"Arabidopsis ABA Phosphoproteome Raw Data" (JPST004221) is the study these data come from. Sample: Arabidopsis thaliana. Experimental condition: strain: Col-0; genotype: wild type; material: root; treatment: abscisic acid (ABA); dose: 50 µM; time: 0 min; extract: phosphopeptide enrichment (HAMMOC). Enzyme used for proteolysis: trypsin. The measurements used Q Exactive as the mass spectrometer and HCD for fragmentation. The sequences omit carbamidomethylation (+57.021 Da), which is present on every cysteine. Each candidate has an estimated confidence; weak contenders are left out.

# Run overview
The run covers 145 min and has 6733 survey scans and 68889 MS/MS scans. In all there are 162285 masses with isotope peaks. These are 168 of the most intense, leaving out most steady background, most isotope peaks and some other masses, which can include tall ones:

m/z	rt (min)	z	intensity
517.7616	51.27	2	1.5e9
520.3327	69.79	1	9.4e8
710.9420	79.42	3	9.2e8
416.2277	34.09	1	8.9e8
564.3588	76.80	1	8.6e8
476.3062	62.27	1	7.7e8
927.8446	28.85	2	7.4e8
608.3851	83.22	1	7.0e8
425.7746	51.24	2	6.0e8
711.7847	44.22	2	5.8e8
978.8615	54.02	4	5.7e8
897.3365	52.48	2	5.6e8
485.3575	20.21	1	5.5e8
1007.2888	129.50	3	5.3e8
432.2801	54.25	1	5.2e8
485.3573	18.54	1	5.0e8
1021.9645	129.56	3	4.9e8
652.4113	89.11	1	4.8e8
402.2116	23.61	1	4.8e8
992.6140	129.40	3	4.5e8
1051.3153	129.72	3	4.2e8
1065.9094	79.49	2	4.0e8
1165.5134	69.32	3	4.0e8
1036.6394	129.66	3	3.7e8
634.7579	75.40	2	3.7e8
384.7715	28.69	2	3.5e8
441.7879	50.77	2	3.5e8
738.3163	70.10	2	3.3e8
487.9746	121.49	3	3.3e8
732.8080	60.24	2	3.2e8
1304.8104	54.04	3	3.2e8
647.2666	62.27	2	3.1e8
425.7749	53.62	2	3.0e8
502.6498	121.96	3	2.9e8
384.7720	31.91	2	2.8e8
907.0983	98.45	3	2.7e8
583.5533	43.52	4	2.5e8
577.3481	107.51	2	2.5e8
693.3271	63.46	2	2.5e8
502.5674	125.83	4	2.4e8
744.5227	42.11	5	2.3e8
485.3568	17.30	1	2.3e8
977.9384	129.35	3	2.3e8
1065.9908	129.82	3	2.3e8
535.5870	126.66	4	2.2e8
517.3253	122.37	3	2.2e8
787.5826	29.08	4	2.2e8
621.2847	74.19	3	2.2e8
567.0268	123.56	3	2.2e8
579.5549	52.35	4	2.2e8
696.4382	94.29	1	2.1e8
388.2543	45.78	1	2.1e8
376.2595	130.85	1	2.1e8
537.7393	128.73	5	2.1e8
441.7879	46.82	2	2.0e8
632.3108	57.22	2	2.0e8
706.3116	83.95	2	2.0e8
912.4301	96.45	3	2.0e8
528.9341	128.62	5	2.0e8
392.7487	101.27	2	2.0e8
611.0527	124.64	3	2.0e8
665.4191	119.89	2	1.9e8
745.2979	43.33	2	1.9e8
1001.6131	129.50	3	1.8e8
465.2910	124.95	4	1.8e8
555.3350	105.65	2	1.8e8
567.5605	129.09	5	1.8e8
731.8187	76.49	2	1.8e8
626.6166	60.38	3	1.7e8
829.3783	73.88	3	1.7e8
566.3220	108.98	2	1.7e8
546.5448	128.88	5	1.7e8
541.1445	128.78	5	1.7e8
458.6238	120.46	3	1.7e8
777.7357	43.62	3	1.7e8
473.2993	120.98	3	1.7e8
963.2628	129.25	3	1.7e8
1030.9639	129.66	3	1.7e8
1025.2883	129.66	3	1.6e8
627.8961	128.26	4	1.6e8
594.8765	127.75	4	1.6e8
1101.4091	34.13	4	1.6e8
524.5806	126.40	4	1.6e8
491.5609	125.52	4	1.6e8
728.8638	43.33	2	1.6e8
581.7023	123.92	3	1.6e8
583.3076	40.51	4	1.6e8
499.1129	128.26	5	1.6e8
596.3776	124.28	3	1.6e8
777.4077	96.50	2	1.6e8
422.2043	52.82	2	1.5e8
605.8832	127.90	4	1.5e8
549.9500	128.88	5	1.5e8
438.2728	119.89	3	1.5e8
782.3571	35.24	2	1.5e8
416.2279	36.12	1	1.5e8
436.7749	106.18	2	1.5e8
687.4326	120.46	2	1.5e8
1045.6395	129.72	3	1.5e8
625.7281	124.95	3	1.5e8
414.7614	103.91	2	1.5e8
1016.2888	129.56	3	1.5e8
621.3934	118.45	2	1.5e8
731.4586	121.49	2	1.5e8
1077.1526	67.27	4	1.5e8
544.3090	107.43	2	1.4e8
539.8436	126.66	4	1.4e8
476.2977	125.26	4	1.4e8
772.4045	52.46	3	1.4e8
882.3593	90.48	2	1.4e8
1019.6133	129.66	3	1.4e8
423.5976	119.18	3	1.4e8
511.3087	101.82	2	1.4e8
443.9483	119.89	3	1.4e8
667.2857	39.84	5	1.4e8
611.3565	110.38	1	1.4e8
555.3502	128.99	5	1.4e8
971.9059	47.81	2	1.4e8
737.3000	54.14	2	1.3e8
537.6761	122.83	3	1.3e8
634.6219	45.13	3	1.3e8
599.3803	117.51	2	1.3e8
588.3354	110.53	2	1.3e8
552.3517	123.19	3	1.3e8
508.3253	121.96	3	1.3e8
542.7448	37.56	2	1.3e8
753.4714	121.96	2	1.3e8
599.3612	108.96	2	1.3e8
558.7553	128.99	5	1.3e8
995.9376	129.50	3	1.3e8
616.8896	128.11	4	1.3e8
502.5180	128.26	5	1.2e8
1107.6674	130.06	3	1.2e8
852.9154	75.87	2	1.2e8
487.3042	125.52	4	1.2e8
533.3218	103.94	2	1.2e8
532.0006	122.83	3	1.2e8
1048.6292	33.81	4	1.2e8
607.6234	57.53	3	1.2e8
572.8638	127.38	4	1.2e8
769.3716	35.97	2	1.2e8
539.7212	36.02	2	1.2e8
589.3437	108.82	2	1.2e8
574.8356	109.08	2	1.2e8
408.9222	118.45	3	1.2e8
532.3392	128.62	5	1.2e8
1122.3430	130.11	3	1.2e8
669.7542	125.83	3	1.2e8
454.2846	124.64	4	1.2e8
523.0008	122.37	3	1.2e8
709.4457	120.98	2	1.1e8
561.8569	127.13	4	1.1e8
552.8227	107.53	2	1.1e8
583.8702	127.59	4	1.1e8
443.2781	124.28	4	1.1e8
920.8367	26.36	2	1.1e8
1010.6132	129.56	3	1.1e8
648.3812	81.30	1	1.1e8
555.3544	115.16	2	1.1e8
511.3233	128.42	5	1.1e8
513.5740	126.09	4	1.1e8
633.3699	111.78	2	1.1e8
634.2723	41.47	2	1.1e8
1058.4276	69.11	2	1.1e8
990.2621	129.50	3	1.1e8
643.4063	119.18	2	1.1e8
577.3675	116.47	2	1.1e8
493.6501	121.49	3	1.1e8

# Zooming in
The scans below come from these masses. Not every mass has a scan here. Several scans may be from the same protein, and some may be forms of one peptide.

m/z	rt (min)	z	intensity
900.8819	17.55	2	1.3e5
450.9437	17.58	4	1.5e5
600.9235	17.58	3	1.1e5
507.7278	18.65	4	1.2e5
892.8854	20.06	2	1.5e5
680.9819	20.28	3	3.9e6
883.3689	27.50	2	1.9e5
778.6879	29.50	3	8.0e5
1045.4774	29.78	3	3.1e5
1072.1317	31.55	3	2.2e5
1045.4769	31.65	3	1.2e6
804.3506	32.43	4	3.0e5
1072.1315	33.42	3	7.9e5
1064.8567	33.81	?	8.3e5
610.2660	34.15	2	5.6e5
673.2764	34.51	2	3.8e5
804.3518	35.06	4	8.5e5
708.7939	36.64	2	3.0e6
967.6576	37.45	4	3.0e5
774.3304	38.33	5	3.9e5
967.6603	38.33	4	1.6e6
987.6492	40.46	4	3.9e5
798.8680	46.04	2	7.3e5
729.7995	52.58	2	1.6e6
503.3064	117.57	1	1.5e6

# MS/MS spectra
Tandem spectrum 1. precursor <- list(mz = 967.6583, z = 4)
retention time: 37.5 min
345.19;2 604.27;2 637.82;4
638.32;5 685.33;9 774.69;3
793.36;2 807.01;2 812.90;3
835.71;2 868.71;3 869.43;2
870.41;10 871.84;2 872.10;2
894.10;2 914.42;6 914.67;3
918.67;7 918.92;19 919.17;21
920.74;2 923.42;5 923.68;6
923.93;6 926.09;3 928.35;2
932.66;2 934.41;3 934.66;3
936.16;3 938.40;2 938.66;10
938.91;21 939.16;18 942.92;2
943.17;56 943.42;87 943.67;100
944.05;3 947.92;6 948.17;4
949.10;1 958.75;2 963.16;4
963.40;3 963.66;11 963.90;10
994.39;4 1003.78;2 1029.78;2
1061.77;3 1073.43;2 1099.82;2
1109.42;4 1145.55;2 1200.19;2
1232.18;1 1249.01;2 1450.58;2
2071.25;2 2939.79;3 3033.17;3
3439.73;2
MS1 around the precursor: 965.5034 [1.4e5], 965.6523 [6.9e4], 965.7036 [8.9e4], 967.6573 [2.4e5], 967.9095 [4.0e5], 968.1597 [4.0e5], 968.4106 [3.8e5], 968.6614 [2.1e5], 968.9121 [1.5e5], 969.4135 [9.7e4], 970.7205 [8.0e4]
Possible identities:
* STRPQDAGPHARPPSS(+79.97)SGRS(+79.97)VEGQGVDCTEEANDR [0.20]
* STRPQDAGPHARPPSS(+79.97)S(+79.97)GRSVEGQGVDCTEEANDR [0.15]
* STRPQDAGPHARPPS(+79.97)SSGRS(+79.97)VEGQGVDCTEEANDR [0.10]
* STRPQDAGPHARPPS(+79.97)SS(+79.97)GRSVEGQGVDCTEEANDR [0.10]
These differ only in where the modification sits.
Protein: Protein MODIFIER OF SNC1 1 (MOS1, Q9SB63), if the peptide is right
Ions assigned (top candidate):
- p-H3PO4 4+ 13C2, 943.67
- p-H3PO4 4+ 13C, 943.42
- p-H3PO4 4+, 943.17
- p-NH3 4+ 13C, 963.66
- p-NH3 4+ 13C2, 963.90
- b6, 685.33
- b12 2+ 13C, 638.32
- p-H2O 4+, 963.16
- b12 2+, 637.82
- y9, 1109.42
- y8, 994.39
- y29 3+, 1061.77
- p-NH3 4+, 963.40
- b16-H3PO4 2+, 812.90
- b27 3+, 958.75
- y19 2+, 1073.43
- y13, 1450.58
- b3, 345.19
- y5, 604.27

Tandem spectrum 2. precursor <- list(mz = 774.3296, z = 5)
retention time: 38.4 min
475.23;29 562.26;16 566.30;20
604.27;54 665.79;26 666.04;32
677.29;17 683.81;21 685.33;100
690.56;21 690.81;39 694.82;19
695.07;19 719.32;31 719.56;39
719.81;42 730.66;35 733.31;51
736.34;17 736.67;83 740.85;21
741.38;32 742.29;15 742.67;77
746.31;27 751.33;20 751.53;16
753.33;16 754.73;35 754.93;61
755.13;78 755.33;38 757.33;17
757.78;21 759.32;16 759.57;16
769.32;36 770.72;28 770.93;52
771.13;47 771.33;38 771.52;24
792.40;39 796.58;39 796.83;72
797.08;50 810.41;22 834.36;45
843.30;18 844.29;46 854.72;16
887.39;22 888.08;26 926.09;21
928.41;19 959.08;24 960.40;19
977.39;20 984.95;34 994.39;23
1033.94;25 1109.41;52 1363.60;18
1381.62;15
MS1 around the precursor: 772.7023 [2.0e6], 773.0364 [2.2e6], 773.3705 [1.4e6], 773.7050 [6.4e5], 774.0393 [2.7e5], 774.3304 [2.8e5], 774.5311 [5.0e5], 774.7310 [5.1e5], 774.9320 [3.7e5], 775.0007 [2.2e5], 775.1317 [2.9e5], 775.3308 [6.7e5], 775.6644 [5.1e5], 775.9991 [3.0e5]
Possible identities:
* STRPQDAGPHARPPS(+79.97)S(+79.97)SGRSVEGQGVDCTEEANDR [0.15]
* STRPQDAGPHARPPS(+79.97)SSGRS(+79.97)VEGQGVDCTEEANDR [0.15]
* STRPQDAGPHARPPSS(+79.97)SGRS(+79.97)VEGQGVDCTEEANDR [0.10]
* STRPQDAGPHARPPS(+79.97)SS(+79.97)GRSVEGQGVDCTEEANDR [0.10]
These differ only in where the modification sits.
Protein: Protein MODIFIER OF SNC1 1 (MOS1, Q9SB63), if the peptide is right
Ions assigned (top candidate):
- b6, 685.33
- p-H3PO4 5+ 13C2, 755.13
- p-H3PO4 5+ 13C, 754.93
- y5, 604.27
- p-NH3 5+, 770.93
- y9, 1109.41
- y6, 733.31
- p-NH3 5+ 13C, 771.13
- y7, 834.36
- p-H3PO4 5+ 13C3, 755.33
- p-NH3 5+ 13C2, 771.33
- p-H3PO4 5+, 754.73
- y4, 475.23
- p-H2O 5+, 770.72
- p-NH3 5+ 13C3, 771.52
- y8, 994.39
- b25 3+, 887.39

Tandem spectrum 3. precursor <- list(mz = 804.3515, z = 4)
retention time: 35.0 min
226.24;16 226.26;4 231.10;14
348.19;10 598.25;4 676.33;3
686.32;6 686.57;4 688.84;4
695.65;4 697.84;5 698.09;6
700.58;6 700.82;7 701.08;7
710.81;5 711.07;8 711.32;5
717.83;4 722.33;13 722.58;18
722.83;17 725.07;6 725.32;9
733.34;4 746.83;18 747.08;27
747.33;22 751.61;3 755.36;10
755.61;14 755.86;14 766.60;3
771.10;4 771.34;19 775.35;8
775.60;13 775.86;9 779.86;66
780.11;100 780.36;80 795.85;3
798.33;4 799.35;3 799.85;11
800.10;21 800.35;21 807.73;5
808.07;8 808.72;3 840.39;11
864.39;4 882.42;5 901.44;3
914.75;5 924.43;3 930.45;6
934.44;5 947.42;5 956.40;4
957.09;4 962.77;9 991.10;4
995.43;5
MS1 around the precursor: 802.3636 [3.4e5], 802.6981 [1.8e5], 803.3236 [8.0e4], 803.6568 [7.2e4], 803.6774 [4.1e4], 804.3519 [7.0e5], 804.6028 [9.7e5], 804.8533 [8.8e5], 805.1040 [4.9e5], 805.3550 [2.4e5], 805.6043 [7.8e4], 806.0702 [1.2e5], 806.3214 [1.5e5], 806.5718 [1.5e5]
Possible identities:
* TESGPGS(+79.97)PSHLSNRPSS(+79.97)GGSVTRPSTADSNK [0.20]
* TESGPGS(+79.97)PSHLSNRPS(+79.97)SGGSVTRPSTADSNK [0.15]
* TES(+79.97)GPGSPSHLSNRPSS(+79.97)GGSVTRPSTADSNK [0.05]
* TESGPGS(+79.97)PSHLS(+79.97)NRPSSGGSVTRPSTADSNK [0.05]
These differ only in where the modification sits.
Protein: Protein MODIFIER OF SNC1 1 (MOS1, Q9SB63), if the peptide is right
Ions assigned (top candidate):
- p-H3PO4 4+ 13C, 780.11
- p-H3PO4 4+ 13C2, 780.36
- p-H3PO4 4+, 779.86
- y29 4+ 13C, 747.08
- y29 4+ 13C2, 747.33
- p-NH3 4+ 13C, 800.35
- p-NH3 4+, 800.10
- y29 4+, 746.83
- b2, 231.10
- y7, 722.33
- y24 3+, 840.39
- p-H2O 4+, 799.85
- y3, 348.19
- y28 4+ 13C, 725.32
- y28 4+, 725.07
- y29 3+, 995.43
- y27 3+, 947.42
- b7-H3PO4, 598.25
- b28 3+, 956.40
- y17 2+, 864.39
- y20 3+, 695.65
- y21 3+, 733.34
- y14 2+, 688.84

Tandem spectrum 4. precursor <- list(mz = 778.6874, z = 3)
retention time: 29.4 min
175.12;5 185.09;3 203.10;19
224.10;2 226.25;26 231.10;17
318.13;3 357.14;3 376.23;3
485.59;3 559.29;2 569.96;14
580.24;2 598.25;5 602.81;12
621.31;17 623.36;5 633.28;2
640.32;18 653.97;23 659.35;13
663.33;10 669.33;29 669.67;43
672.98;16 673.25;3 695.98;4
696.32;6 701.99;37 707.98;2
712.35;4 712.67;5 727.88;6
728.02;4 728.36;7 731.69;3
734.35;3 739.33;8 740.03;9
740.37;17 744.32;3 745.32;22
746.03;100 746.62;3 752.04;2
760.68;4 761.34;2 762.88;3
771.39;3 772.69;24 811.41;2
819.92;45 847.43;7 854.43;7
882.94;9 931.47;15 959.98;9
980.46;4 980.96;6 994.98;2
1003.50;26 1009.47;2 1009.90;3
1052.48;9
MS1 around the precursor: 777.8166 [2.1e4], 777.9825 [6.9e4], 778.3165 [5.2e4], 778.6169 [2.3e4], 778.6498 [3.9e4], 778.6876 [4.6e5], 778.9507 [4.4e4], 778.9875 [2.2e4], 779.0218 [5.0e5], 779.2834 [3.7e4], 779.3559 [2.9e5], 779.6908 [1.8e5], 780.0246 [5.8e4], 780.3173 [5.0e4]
Possible identities:
* TESGPGS(+79.97)PSHLSNRPSSGGSVTR [0.99]
Protein: Protein MODIFIER OF SNC1 1 (MOS1, Q9SB63)
Ions assigned:
- p-H3PO4 3+, 746.03
- y16 2+, 819.92
- y21 3+, 701.99
- y21-H3PO4 2+, 1003.50
- p-H2O 3+, 772.69
- a2, 203.10
- b2, 231.10
- y20 3+, 672.98
- y19-H3PO4 2+, 931.47
- y13 2+, 659.35
- y12 2+, 602.81
- y21 2+, 1052.48
- y20-H3PO4 2+, 959.98
- y18-H3PO4 2+, 882.94
- y9, 847.43
- y17-H3PO4 2+, 854.43
- y14 2+, 727.88
- b21-H3PO4 2+, 980.96
- b7-H3PO4, 598.25
- y1, 175.12
- y19 2+, 980.46
- b4-H2O, 357.14
- y15 2+, 771.39
- b3, 318.13
- internal-PS, 185.09
- b14 2+, 744.32
- y15-NH3 2+, 762.88
- y16-NH3 2+, 811.41
- y11 2+, 559.29

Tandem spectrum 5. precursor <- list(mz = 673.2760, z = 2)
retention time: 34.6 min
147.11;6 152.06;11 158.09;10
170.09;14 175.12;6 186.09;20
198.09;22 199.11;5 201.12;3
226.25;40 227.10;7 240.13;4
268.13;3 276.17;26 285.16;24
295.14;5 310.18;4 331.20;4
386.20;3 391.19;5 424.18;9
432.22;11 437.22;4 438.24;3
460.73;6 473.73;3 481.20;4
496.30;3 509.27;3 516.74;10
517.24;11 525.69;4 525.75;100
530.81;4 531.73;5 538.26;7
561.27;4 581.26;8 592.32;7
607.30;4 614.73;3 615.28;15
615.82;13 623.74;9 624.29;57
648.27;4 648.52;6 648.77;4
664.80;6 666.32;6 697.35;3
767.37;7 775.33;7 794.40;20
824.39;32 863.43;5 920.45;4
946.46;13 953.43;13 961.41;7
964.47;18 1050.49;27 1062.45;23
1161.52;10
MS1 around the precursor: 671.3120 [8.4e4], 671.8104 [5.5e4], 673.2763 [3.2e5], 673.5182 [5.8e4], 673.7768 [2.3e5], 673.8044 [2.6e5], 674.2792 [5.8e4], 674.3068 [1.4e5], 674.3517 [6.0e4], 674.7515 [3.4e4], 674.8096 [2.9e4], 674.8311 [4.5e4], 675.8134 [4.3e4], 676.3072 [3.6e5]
Possible identities:
* GS(+79.97)APEGTQFDTR [0.99]
Protein: Eukaryotic initiation factor 4A-2 (TIF4A-2, P41377)
Ions assigned:
- y9 2+, 525.75
- p-H3PO4 2+, 624.29
- y7, 824.39
- y9, 1050.49
- y2, 276.17
- b3-H3PO4, 198.09
- y8, 953.43
- y9-H2O 2+ 13C, 517.24
- y1-NH3, 158.09
- y9-H2O 2+, 516.74
- b5-H3PO4, 424.18
- internal-PE, 227.10
- y4, 538.26
- y6, 767.37
- y1, 175.12
- y5, 666.32
- b4-H3PO4, 295.14
- internal-PE-CO, 199.11
- y3, 391.19
- y10 2+, 561.27
- b6-H3PO4, 481.20

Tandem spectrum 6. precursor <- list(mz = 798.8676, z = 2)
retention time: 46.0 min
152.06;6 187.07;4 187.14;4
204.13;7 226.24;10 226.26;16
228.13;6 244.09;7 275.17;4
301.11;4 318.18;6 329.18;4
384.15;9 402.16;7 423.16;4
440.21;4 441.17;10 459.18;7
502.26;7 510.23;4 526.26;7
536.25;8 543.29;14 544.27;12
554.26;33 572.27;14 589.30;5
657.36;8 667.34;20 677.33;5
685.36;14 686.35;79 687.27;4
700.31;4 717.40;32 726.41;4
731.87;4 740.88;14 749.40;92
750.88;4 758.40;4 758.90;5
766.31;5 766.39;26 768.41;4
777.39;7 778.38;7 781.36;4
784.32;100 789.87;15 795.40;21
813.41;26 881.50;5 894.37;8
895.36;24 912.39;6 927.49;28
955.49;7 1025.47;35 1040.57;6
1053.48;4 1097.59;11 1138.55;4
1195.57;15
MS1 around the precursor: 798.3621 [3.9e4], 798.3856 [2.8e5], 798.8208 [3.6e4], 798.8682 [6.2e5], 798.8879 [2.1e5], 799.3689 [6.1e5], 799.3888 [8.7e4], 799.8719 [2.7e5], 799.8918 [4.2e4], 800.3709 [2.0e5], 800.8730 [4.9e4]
Possible identities:
* GGEGTGILQPSGS(+79.97)TAGK [0.60]
* GGEGTGILQPSGST(+79.97)AGK [0.30]
* GGEGTGILQPS(+79.97)GSTAGK [0.10]
These differ only in where the modification sits.
Protein: Protein MODIFIER OF SNC1 1 (MOS1, Q9SB63)
Ions assigned (top candidate):
- y8, 784.32
- y8-H3PO4, 686.35
- y10, 1025.47
- b7-H2O, 554.26
- y10-H3PO4, 927.49
- b9, 813.41
- y9-NH3, 895.36
- b9-H2O, 795.40
- b8-H2O, 667.34
- y12, 1195.57
- p-H2O 2+, 789.87
- b7, 572.27
- b8, 685.36
- a7, 544.27
- y12-H3PO4, 1097.59
- b6-H2O, 441.17
- b5-H2O, 384.15
- y9-H2O, 894.37
- a8, 657.36
- y2, 204.13
- b5, 402.16
- b3, 244.09
- y6-H3PO4, 502.26
- b6, 459.18
- y9, 912.39
- y11-H3PO4, 1040.57
- y8-H2O, 766.31
- y14 2+, 677.33
- y7-H3PO4, 589.30
- internal-GTGI, 329.18
- y3, 275.17
- b4, 301.11
- internal-GE, 187.07
- y11, 1138.55
- y7, 687.27

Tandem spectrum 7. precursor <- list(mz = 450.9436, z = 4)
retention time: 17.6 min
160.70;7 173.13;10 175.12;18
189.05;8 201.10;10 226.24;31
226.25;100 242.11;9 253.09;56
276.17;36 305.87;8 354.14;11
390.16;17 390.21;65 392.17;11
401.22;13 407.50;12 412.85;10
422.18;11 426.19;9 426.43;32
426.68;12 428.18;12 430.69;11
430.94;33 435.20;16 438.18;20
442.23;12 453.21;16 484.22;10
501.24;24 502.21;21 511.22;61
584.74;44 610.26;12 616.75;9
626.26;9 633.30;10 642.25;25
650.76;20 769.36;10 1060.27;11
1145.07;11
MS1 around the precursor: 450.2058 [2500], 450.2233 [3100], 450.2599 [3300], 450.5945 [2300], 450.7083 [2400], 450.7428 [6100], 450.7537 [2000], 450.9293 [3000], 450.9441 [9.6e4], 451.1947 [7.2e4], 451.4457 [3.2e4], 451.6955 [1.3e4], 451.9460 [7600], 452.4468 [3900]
Possible identities:
* DHTVSATHGDM(+15.99)DQNTR [0.99]
Protein: Eukaryotic initiation factor 4A-2 (TIF4A-2, P41377) (or a close relative)
Ions assigned:
- y3, 390.21
- b10 2+, 511.22
- b2, 253.09
- b11 2+, 584.74
- y2, 276.17
- b12 2+, 642.25
- y4-NH3, 501.24
- b10-H2O 2+, 502.21
- y1, 175.12
- b11 3+, 390.16
- b4, 453.21
- b4-H2O, 435.20
- y15 4+, 422.18
- b3, 354.14
- y5, 633.30

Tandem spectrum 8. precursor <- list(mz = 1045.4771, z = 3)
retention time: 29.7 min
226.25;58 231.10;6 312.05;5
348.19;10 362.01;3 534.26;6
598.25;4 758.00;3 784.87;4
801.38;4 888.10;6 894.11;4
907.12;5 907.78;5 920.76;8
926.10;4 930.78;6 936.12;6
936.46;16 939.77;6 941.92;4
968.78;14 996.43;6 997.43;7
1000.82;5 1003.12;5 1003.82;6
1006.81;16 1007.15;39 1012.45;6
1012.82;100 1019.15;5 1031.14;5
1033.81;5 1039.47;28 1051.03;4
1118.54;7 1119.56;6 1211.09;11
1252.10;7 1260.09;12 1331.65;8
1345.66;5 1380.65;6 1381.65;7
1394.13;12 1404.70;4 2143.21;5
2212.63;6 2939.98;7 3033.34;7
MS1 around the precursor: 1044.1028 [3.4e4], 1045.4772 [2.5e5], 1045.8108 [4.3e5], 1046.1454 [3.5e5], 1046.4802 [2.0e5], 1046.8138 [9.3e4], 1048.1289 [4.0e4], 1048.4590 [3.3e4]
Possible identities:
* TESGPGSPSHLSNRPSSGGSVTRPS(+79.97)TADSNK [0.25]
* TESGPGSPSHLSNRPSSGGSVTRPST(+79.97)ADSNK [0.15]
* TESGPGSPSHLSNRPSSGGS(+79.97)VTRPSTADSNK [0.05]
These differ only in where the modification sits.
Protein: Protein MODIFIER OF SNC1 1 (MOS1, Q9SB63), if the peptide is right
Ions assigned (top candidate):
- p-H3PO4 3+, 1012.82
- p-H2O 3+, 1039.47
- y29 3+, 968.78
- b28 2+, 1394.13
- y24 2+, 1260.09
- y24-H3PO4 2+, 1211.09
- y3, 348.19
- y27-H3PO4 2+, 1331.65
- b23 2+, 1118.54
- b26-H3PO4 2+, 1252.10
- y30, 3033.34
- y5, 534.26
- b2, 231.10
- y28 3+, 939.77
- y27 2+, 1380.65
- b7-H2O, 598.25
- y8-H3PO4, 801.38

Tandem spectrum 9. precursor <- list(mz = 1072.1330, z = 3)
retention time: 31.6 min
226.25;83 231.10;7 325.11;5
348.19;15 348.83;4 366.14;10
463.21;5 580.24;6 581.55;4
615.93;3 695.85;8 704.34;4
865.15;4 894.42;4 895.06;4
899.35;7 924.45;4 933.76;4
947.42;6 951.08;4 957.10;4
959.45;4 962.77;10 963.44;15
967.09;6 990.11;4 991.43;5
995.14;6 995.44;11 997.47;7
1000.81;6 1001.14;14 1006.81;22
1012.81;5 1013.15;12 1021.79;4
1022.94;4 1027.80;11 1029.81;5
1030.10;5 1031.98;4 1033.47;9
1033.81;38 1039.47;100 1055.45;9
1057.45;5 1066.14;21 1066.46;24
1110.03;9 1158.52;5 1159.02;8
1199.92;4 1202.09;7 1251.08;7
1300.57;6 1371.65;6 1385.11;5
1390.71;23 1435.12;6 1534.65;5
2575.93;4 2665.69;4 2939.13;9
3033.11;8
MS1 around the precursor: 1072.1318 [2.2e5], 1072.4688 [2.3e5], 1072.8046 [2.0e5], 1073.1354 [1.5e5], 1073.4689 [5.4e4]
Possible identities:
* TESGPGSPSHLSNRPSSGGS(+79.97)VTRPS(+79.97)TADSNK [0.20]
* TESGPGSPSHLSNRPSS(+79.97)GGSVTRPS(+79.97)TADSNK [0.15]
* TESGPGSPSHLSNRPS(+79.97)SGGSVTRPS(+79.97)TADSNK [0.15]
* TESGPGSPSHLSNRPSSGGS(+79.97)VTRPST(+79.97)ADSNK [0.10]
These differ only in where the modification sits.
Protein: Protein MODIFIER OF SNC1 1 (MOS1, Q9SB63), if the peptide is right
Ions assigned (top candidate):
- p-H3PO4 3+, 1039.47
- p-NH3 3+, 1066.46
- y3, 348.19
- y29 3+, 995.44
- y9, 1055.45
- b23 2+ 13C, 1159.02
- y8, 899.35
- y24-H3PO4 2+, 1251.08
- b2, 231.10
- y27-H3PO4 2+, 1371.65
- y4, 463.21
- b28-H3PO4 2+, 1385.11
- b30 2+, 1534.65
- b23 2+, 1158.52
- b14 2+, 704.34

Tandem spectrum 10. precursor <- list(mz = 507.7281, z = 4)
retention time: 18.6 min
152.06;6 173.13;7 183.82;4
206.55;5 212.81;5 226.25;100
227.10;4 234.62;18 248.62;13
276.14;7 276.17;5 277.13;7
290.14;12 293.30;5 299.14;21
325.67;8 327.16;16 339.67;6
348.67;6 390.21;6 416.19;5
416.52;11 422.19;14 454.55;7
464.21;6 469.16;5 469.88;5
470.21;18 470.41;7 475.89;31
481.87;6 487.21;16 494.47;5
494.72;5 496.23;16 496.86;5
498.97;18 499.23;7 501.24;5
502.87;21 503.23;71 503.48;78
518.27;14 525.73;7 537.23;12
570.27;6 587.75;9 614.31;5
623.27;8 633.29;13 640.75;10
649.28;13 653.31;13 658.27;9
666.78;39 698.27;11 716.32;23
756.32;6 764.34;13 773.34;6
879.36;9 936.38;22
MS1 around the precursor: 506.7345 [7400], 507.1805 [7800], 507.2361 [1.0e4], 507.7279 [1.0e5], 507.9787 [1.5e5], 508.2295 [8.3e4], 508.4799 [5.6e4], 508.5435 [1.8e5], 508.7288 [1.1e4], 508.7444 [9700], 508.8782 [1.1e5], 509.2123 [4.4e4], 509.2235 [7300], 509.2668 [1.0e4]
Against scan 7, the neutral mass is about 227.14 Da heavier. Recurring here: that scan's y2, y3 and y5.
Possible identities:
* SRDHTVSATHGDMDQNTR [0.99]
Protein: Eukaryotic initiation factor 4A-2 (TIF4A-2, P41377) (or a close relative)
Ions assigned:
- p-NH3 4+, 503.48
- p-H2O 4+, 503.23
- y12 2+, 666.78
- y13 2+, 716.32
- y8, 936.38
- b5 2+, 299.14
- b4, 496.23
- b12 3+, 422.19
- y4, 518.27
- y6, 764.34
- b4 2+, 248.62
- y5, 633.29
- b5-H2O 2+, 290.14
- y9 2+, 537.23
- y10 2+, 587.75
- y12-NH3 2+, 658.27
- y7, 879.36
- y11 2+, 623.27
- y3, 390.21
- b6 2+, 348.67
- b6-H2O 2+, 339.67
- y2, 276.17
- y4-NH3, 501.24

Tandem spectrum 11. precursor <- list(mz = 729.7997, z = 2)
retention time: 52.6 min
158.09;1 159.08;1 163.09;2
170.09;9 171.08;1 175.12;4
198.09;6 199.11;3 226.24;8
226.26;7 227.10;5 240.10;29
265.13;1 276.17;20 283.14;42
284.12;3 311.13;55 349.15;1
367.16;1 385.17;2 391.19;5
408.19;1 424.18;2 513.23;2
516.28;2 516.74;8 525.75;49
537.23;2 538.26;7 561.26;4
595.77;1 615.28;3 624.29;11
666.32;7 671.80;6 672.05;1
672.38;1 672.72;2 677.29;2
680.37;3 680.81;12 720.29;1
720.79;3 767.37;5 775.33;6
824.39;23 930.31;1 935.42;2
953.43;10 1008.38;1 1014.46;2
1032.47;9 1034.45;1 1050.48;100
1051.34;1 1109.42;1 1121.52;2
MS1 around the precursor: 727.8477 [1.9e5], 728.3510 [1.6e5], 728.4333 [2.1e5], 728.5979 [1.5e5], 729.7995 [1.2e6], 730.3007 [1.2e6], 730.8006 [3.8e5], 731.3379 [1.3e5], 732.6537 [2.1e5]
Against scan 5, the neutral mass is about 113.05 Da heavier. Recurring here: scan 5's y4, y5, y6, y7, y8, y9, y9 2+ and y10 2+.
Possible identities:
* (+42.01)-AGS(+79.97)APEGTQFDTR [0.99]
Protein: Eukaryotic initiation factor 4A-2 (TIF4A-2, P41377)
Ions assigned:
- y9, 1050.48
- b4-H3PO4, 311.13
- y9 2+, 525.75
- b3-H3PO4, 240.10
- y7, 824.39
- y2, 276.17
- p-H3PO4 2+, 680.81
- y12-H3PO4 2+, 624.29
- y8, 953.43
- y9-H2O, 1032.47
- y9-H2O 2+, 516.74
- y5, 666.32
- y4, 538.26
- internal-PE, 227.10
- y6, 767.37
- y3, 391.19
- y1, 175.12
- y10 2+, 561.26
- internal-PEG, 284.12
- p-H2O 2+, 720.79
- internal-PE-CO, 199.11
- b6-H3PO4, 537.23
- internal-PEGT, 385.17
- internal-PEGTQ, 513.23
- y10, 1121.52
- y8-H2O, 935.42
- b2, 171.08
- b5-H3PO4, 408.19
- y11-H3PO4 2+, 595.77
- internal-GT, 159.08
- y1-NH3, 158.09

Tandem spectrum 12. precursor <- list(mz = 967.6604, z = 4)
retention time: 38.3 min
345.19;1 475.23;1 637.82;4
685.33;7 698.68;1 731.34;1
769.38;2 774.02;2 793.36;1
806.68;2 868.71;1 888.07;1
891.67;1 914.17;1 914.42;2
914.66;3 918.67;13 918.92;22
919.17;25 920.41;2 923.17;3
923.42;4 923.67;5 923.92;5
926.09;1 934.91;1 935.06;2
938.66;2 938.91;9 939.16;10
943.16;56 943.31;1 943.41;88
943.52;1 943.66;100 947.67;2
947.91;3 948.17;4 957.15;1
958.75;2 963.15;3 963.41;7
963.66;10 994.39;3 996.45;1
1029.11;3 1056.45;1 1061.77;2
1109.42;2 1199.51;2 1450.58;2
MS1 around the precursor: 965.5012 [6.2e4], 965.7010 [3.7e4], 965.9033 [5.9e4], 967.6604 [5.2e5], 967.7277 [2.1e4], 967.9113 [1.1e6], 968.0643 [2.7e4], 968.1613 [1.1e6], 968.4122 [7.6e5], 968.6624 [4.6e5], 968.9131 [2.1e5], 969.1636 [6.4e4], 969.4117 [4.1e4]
Possible identities:
* STRPQDAGPHARPPS(+79.97)SSGRS(+79.97)VEGQGVDCTEEANDR [0.15]
* STRPQDAGPHARPPS(+79.97)S(+79.97)SGRSVEGQGVDCTEEANDR [0.15]
* STRPQDAGPHARPPS(+79.97)SS(+79.97)GRSVEGQGVDCTEEANDR [0.15]
These differ only in where the modification sits.
Protein: Protein MODIFIER OF SNC1 1 (MOS1, Q9SB63), if the peptide is right
Ions assigned (top candidate):
- p-H3PO4 4+ 13C2, 943.66
- p-H3PO4 4+ 13C, 943.41
- p-H3PO4 4+, 943.16
- p-NH3 4+ 13C, 963.66
- p-NH3 4+, 963.41
- b6, 685.33
- b12 2+, 637.82
- y8, 994.39
- p-H2O 4+, 963.15
- b15-H3PO4 2+, 769.38
- b27 3+, 958.75
- y29 3+, 1061.77
- y13, 1450.58
- y9, 1109.42
- b22 3+, 806.68
- b26 3+, 920.41
- y4, 475.23
- b3, 345.19

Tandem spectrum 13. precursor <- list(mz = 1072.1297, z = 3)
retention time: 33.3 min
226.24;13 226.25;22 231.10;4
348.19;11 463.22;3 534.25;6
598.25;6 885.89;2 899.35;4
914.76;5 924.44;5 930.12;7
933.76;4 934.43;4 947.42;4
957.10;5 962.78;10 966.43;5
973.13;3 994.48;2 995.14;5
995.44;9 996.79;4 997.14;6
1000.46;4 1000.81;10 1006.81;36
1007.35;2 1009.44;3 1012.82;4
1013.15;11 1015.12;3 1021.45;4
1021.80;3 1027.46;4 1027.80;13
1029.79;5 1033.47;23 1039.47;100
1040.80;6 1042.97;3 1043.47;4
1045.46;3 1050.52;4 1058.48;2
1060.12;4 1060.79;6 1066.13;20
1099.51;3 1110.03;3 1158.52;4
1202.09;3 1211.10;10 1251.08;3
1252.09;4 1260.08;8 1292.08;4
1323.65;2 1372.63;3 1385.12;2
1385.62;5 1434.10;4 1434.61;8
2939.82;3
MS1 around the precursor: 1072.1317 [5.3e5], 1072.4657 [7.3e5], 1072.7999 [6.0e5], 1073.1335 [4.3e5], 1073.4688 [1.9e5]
Possible identities:
* TESGPGS(+79.97)PSHLSNRPSSGGSVTRPS(+79.97)TADSNK [0.35]
* TESGPGS(+79.97)PSHLSNRPSSGGSVTRPST(+79.97)ADSNK [0.20]
* TES(+79.97)GPGSPSHLSNRPSSGGSVTRPS(+79.97)TADSNK [0.15]
* TES(+79.97)GPGSPSHLSNRPSSGGSVTRPST(+79.97)ADSNK [0.10]
These differ only in where the modification sits.
Protein: Protein MODIFIER OF SNC1 1 (MOS1, Q9SB63)
Ions assigned (top candidate):
- p-H3PO4 3+, 1039.47
- p-H2O 3+, 1066.13
- y3, 348.19
- y24-H3PO4 2+, 1211.10
- y29 3+, 995.44
- y24 2+, 1260.08
- b28 2+ 13C, 1434.61
- b7-H3PO4, 598.25
- y5, 534.25
- b28-H3PO4 2+ 13C, 1385.62
- y28 3+, 966.43
- y8, 899.35
- b23 2+, 1158.52
- b26-H3PO4 2+, 1292.08
- y20 2+ 13C, 1043.47
- b2, 231.10
- y21-H3PO4 2+, 1050.52
- b28 2+, 1434.10
- y24-H2O 2+, 1251.08
- y21 2+, 1099.51
- y20 2+, 1042.97
- y4, 463.22
- b28-H3PO4 2+, 1385.12

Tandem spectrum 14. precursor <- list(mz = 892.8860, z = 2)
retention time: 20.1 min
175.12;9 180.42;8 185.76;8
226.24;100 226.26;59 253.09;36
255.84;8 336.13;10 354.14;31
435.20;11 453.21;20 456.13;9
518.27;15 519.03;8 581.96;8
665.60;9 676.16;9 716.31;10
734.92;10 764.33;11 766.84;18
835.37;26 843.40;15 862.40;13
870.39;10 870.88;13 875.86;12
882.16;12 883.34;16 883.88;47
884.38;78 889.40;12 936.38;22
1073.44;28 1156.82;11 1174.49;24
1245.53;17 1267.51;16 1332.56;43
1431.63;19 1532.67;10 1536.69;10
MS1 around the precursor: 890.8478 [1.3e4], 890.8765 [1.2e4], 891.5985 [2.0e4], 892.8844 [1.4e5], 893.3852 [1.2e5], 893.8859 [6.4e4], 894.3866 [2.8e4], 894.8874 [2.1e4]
Against scan 7, this peptide measures about 15.99 Da lighter. The peaks in common include scan 7's b2, b3, b4 and y1.
Possible identities:
* DHTVSATHGDMDQNTR [0.99]
Protein: Eukaryotic initiation factor 4A-2 (TIF4A-2, P41377) (or a close relative)
Ions assigned:
- p-NH3 2+, 884.38
- p-H2O 2+, 883.88
- y12, 1332.56
- b2, 253.09
- b3, 354.14
- y9, 1073.44
- y15 2+, 835.37
- y10, 1174.49
- y8, 936.38
- b4, 453.21
- y13, 1431.63
- y14 2+, 766.84
- y11, 1245.53
- b12, 1267.51
- y4, 518.27
- y6, 764.33
- b4-H2O, 435.20
- y13 2+, 716.31
- b3-H2O, 336.13
- y14, 1532.67
- y1, 175.12

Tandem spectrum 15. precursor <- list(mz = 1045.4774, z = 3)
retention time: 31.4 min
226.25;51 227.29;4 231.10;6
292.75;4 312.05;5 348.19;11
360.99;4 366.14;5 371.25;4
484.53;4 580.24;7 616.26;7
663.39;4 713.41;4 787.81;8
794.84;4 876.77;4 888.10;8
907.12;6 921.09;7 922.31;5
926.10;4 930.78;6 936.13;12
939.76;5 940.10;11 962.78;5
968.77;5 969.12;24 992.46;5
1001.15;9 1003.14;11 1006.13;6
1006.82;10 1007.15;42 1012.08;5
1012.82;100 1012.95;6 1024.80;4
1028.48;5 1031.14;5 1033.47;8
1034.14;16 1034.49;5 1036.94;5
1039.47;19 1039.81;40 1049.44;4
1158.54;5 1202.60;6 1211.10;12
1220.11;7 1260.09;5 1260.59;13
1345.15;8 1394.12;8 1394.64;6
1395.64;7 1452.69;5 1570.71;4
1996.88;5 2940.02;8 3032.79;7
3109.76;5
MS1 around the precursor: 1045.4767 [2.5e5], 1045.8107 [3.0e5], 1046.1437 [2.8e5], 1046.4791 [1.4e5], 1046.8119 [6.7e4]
Possible identities:
* TESGPGSPSHLSNRPSSGGS(+79.97)VTRPSTADSNK [0.10]
* TESGPGSPSHLSNRPSSGGSVTRPS(+79.97)TADSNK [0.10]
* TESGPGSPSHLSNRPS(+79.97)SGGSVTRPSTADSNK [0.10]
* TESGPGSPSHLSNRPSS(+79.97)GGSVTRPSTADSNK [0.10]
These differ only in where the modification sits.
Protein: Protein MODIFIER OF SNC1 1 (MOS1, Q9SB63), if the peptide is right
Ions assigned (top candidate):
- p-H3PO4 3+, 1012.82
- p-NH3 3+, 1039.81
- p-H2O 3+, 1039.47
- y24 2+ 13C, 1260.59
- y24-H3PO4 2+, 1211.10
- y3, 348.19
- b28-H3PO4 2+, 1345.15
- b28 2+, 1394.12
- b7, 616.26
- b2, 231.10
- y24 2+, 1260.09
- y29 2+, 1452.69
- b23 2+, 1158.54

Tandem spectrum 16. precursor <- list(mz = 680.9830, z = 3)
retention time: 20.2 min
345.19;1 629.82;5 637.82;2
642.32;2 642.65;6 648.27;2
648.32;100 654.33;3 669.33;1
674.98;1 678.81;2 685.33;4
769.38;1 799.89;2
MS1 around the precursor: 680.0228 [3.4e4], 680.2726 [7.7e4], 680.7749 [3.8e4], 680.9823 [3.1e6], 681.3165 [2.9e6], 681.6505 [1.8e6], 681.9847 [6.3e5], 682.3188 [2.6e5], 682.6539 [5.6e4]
Possible identities:
* STRPQDAGPHARPPS(+79.97)SSGR [0.35]
* STRPQDAGPHARPPSSS(+79.97)GR [0.10]
* STRPQDAGPHARPPSS(+79.97)SGR [0.10]
These differ only in where the modification sits.
Protein: Protein MODIFIER OF SNC1 1 (MOS1, Q9SB63), if the peptide is right
Ions assigned (top candidate):
- p-H3PO4 3+, 648.32
- y13-H3PO4 2+, 629.82
- b6, 685.33
- b12 2+, 637.82
- y16-H3PO4 2+, 799.89
- y13 2+, 678.81
- p-H2O 3+, 674.98
- b3, 345.19
- b15-H3PO4 2+, 769.38
- y7-H3PO4, 669.33

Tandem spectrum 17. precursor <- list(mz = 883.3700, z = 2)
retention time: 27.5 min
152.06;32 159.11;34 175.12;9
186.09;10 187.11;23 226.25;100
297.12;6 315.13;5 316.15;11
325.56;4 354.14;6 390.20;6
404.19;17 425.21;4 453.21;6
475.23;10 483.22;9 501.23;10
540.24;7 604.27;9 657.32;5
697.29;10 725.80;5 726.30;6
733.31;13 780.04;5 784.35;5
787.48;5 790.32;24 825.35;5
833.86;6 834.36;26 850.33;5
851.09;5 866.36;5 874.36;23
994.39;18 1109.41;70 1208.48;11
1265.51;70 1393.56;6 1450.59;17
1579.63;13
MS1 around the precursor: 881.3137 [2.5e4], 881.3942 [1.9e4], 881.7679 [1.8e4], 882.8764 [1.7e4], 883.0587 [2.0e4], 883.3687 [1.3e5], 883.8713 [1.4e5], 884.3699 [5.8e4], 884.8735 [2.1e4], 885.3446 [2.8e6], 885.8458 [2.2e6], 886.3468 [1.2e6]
Possible identities:
* SVEGQGVDCTEEANDR [0.99]
Protein: Protein MODIFIER OF SNC1 1 (MOS1, Q9SB63)
Ions assigned:
- y11, 1265.51
- y9, 1109.41
- a2, 159.11
- y7, 834.36
- y14 2+, 790.32
- b2, 187.11
- p-H2O 2+, 874.36
- y8, 994.39
- y13, 1450.59
- y3, 404.19
- y14, 1579.63
- y6, 733.31
- y10, 1208.48
- b3, 316.15
- y12 2+, 697.29
- internal-GQ, 186.09
- b5, 501.23
- y4, 475.23
- y1, 175.12
- y5, 604.27
- b5-H2O, 483.22
- b6-H2O, 540.24
- y12, 1393.56
- internal-EGQ-H2O, 297.12
- y13 2+ 13C, 726.30
- b7, 657.32
- y13 2+, 725.80
- internal-EGQ, 315.13

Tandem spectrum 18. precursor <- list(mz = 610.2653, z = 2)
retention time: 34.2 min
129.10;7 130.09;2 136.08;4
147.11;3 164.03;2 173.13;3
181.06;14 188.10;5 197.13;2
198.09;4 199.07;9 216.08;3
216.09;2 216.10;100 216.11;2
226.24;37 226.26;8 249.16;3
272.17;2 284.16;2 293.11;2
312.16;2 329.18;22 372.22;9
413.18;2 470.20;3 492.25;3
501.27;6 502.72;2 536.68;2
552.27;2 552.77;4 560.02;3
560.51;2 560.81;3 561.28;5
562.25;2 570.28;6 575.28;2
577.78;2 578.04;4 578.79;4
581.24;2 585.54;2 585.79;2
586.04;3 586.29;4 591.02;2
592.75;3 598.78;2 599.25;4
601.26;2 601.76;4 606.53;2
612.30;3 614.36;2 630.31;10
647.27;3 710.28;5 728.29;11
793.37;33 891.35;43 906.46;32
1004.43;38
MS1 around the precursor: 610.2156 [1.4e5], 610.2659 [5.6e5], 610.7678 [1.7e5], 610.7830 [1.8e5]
Possible identities:
* SQIYEEGS(+79.97)VK [0.99]
Protein: Protein MODIFIER OF SNC1 1 (MOS1, Q9SB63)
Ions assigned:
- b2, 216.10
- y7, 891.35
- y8, 1004.43
- y7-H3PO4, 793.37
- y8-H3PO4, 906.46
- b3, 329.18
- y6, 728.29
- y6-H3PO4, 630.31
- y4-H3PO4, 372.22
- b2-NH3, 199.07
- y1-H2O, 129.10
- y5-H3PO4, 501.27
- a2, 188.10
- p-H3PO4 2+, 561.28
- y6-H2O, 710.28
- b2-H2O, 198.09
- y5, 599.25
- p-NH3 2+, 601.76
- Imm-Y, 136.08
- y1, 147.11
- y4, 470.20
- b4, 492.25
- internal-YE, 293.11
- y3, 413.18
- y1-NH3, 130.09
- p-H2O 2+, 601.26
- y5-H2O, 581.24
- y8 2+, 502.72
- b3-NH3, 312.16

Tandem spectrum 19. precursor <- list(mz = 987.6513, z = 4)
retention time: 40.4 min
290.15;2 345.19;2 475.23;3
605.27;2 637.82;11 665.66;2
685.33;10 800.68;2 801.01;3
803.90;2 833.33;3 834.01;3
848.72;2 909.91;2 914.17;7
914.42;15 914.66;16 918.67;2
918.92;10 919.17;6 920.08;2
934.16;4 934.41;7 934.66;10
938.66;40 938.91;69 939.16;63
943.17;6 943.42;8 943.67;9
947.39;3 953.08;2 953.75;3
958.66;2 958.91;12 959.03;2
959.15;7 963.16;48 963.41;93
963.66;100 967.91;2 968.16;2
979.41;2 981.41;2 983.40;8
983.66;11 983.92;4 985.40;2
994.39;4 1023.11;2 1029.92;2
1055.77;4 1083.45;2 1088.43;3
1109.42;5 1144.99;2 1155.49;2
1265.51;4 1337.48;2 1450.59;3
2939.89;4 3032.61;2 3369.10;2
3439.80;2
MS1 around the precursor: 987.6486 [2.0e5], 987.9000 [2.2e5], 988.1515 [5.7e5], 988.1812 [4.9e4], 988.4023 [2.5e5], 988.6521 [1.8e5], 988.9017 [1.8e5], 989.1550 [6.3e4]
Possible identities:
* STRPQDAGPHARPPS(+79.97)SS(+79.97)GRS(+79.97)VEGQGVDCTEEANDR [0.25]
* STRPQDAGPHARPPS(+79.97)S(+79.97)SGRS(+79.97)VEGQGVDCTEEANDR [0.25]
* STRPQDAGPHARPPSS(+79.97)S(+79.97)GRS(+79.97)VEGQGVDCTEEANDR [0.20]
* STRPQDAGPHARPPS(+79.97)S(+79.97)S(+79.97)GRSVEGQGVDCTEEANDR [0.15]
These differ only in where the modification sits.
Protein: Protein MODIFIER OF SNC1 1 (MOS1, Q9SB63)
Ions assigned (top candidate):
- p-H3PO4 4+ 13C2, 963.66
- p-H3PO4 4+ 13C, 963.41
- p-H3PO4 4+, 963.16
- b12 2+, 637.82
- p-NH3 4+ 13C, 983.66
- b6, 685.33
- p-NH3 4+, 983.40
- y9, 1109.42
- y8, 994.39
- y11, 1265.51
- y13, 1450.59
- y29 3+, 1088.43
- b22 3+, 833.33
- y4, 475.23
- y18 2+, 1029.92
- y2, 290.15
- b3, 345.19
- y23 2+, 1337.48
- b27 3+, 985.40

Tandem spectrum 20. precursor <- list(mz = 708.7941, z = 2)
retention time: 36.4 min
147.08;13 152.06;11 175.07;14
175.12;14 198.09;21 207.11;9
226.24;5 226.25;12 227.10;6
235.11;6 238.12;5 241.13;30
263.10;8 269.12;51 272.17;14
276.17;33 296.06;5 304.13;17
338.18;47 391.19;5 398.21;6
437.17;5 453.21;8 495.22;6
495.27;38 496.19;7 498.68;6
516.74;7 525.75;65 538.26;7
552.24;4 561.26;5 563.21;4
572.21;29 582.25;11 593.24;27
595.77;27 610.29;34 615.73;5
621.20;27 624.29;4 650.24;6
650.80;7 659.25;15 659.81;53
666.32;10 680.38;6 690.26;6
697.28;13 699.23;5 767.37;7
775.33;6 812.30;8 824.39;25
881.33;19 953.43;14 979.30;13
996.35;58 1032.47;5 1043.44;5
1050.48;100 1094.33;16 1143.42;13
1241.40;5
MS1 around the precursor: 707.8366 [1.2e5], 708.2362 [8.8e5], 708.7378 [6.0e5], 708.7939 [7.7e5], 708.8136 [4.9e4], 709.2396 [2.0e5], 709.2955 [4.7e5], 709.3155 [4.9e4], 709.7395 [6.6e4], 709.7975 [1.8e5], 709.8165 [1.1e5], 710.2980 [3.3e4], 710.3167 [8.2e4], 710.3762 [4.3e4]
Against scan 11, this peptide measures about 42.01 Da lighter. The peaks in common include that scan's y4, y5, y6, y7, y8, y9, y9 2+ and y10 2+.
Possible identities:
* AGS(+79.97)APEGTQFDTR [0.99]
Protein: Eukaryotic initiation factor 4A-2 (TIF4A-2, P41377)
Ions assigned:
- y9, 1050.48
- y9 2+, 525.75
- p-H3PO4 2+, 659.81
- b4-H3PO4, 269.12
- y2, 276.17
- y11-H3PO4 2+, 595.77
- y7, 824.39
- b3-H3PO4, 198.09
- y8, 953.43
- y1, 175.12
- y5, 666.32
- internal-FD, 263.10
- y6, 767.37
- y9-H2O 2+, 516.74
- y4, 538.26
- b6-H3PO4, 495.22
- internal-FD-CO, 235.11
- internal-PE, 227.10
- b11-H3PO4, 1043.44
- y3, 391.19
- y9-H2O, 1032.47
- y10 2+, 561.26
- b3, 296.06
- b7-H3PO4, 552.24
- y12-H3PO4 2+, 624.29

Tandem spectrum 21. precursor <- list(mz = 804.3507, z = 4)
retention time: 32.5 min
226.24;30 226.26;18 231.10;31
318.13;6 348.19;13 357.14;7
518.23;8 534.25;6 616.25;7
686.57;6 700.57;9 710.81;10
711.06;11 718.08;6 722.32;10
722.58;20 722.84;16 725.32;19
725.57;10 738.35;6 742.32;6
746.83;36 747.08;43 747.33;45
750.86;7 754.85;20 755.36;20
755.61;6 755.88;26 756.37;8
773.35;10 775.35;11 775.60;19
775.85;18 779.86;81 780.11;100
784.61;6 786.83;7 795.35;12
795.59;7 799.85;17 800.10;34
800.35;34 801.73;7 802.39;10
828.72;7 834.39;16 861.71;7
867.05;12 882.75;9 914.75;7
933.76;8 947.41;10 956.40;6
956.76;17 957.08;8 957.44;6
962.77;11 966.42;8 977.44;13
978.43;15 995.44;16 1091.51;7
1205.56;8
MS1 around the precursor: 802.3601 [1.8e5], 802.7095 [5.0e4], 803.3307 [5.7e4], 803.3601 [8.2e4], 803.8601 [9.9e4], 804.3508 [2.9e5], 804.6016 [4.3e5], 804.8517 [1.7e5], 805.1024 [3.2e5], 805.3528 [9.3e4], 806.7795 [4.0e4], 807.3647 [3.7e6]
Possible identities: none found

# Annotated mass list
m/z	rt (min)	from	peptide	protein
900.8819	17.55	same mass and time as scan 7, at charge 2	DHTVSATHGDM(+15.99)DQNTR	TIF4A-2 (or a close relative)
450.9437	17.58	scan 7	DHTVSATHGDM(+15.99)DQNTR	TIF4A-2 (or a close relative)
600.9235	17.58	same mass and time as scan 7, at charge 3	DHTVSATHGDM(+15.99)DQNTR	TIF4A-2 (or a close relative)
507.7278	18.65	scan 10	SRDHTVSATHGDMDQNTR	TIF4A-2 (or a close relative)
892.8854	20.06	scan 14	DHTVSATHGDMDQNTR	TIF4A-2 (or a close relative)
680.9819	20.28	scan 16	STRPQDAGPHARPPS(+79.97)SSGR (only a guess)	MOS1, if the peptide is right
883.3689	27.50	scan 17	SVEGQGVDCTEEANDR	MOS1
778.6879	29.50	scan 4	TESGPGS(+79.97)PSHLSNRPSSGGSVTR	MOS1
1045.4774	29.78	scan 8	TESGPGSPSHLSNRPSSGGSVTRPS(+79.97)TADSNK (only a guess)	MOS1, if the peptide is right
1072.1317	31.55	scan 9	TESGPGSPSHLSNRPSSGGS(+79.97)VTRPS(+79.97)TADSNK (only a guess)	MOS1, if the peptide is right
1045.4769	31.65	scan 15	TESGPGSPSHLSNRPSSGGS(+79.97)VTRPSTADSNK (only a guess)	MOS1, if the peptide is right
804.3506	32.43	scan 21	unknown	-
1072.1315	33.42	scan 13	TESGPGS(+79.97)PSHLSNRPSSGGSVTRPS(+79.97)TADSNK (site uncertain)	MOS1
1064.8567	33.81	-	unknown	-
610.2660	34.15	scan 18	SQIYEEGS(+79.97)VK	MOS1
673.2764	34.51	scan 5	GS(+79.97)APEGTQFDTR	TIF4A-2
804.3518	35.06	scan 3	TESGPGS(+79.97)PSHLSNRPSS(+79.97)GGSVTRPSTADSNK (only a guess)	MOS1, if the peptide is right
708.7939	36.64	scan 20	AGS(+79.97)APEGTQFDTR	TIF4A-2
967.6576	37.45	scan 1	STRPQDAGPHARPPSS(+79.97)SGRS(+79.97)VEGQGVDCTEEANDR (only a guess)	MOS1, if the peptide is right
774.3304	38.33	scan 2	STRPQDAGPHARPPS(+79.97)S(+79.97)SGRSVEGQGVDCTEEANDR (only a guess)	MOS1, if the peptide is right
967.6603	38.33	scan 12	STRPQDAGPHARPPS(+79.97)SSGRS(+79.97)VEGQGVDCTEEANDR (only a guess)	MOS1, if the peptide is right
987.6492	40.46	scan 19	STRPQDAGPHARPPS(+79.97)SS(+79.97)GRS(+79.97)VEGQGVDCTEEANDR (site uncertain)	MOS1
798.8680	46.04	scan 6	GGEGTGILQPSGS(+79.97)TAGK (site uncertain)	MOS1
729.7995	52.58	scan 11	(+42.01)-AGS(+79.97)APEGTQFDTR	TIF4A-2
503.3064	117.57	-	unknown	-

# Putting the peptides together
- Scans 4, 6, 13, 17, 18 and 19: 6 peptides of Protein MODIFIER OF SNC1 1 (MOS1, Q9SB63). These scans cover residues 75-105, 205-239, 711-720 and 1049-1065 of its 1412 residues. Scans 1, 2, 3, 8, 9, 12, 15 and 16 may belong here too.
- Scans 5, 7, 10, 11, 14 and 20: 4 peptides of Eukaryotic initiation factor 4A-2 (TIF4A-2, P41377). These scans cover residues 2-14 and 300-317 of its 412 residues. 2 of the peptides could also come from a close relative.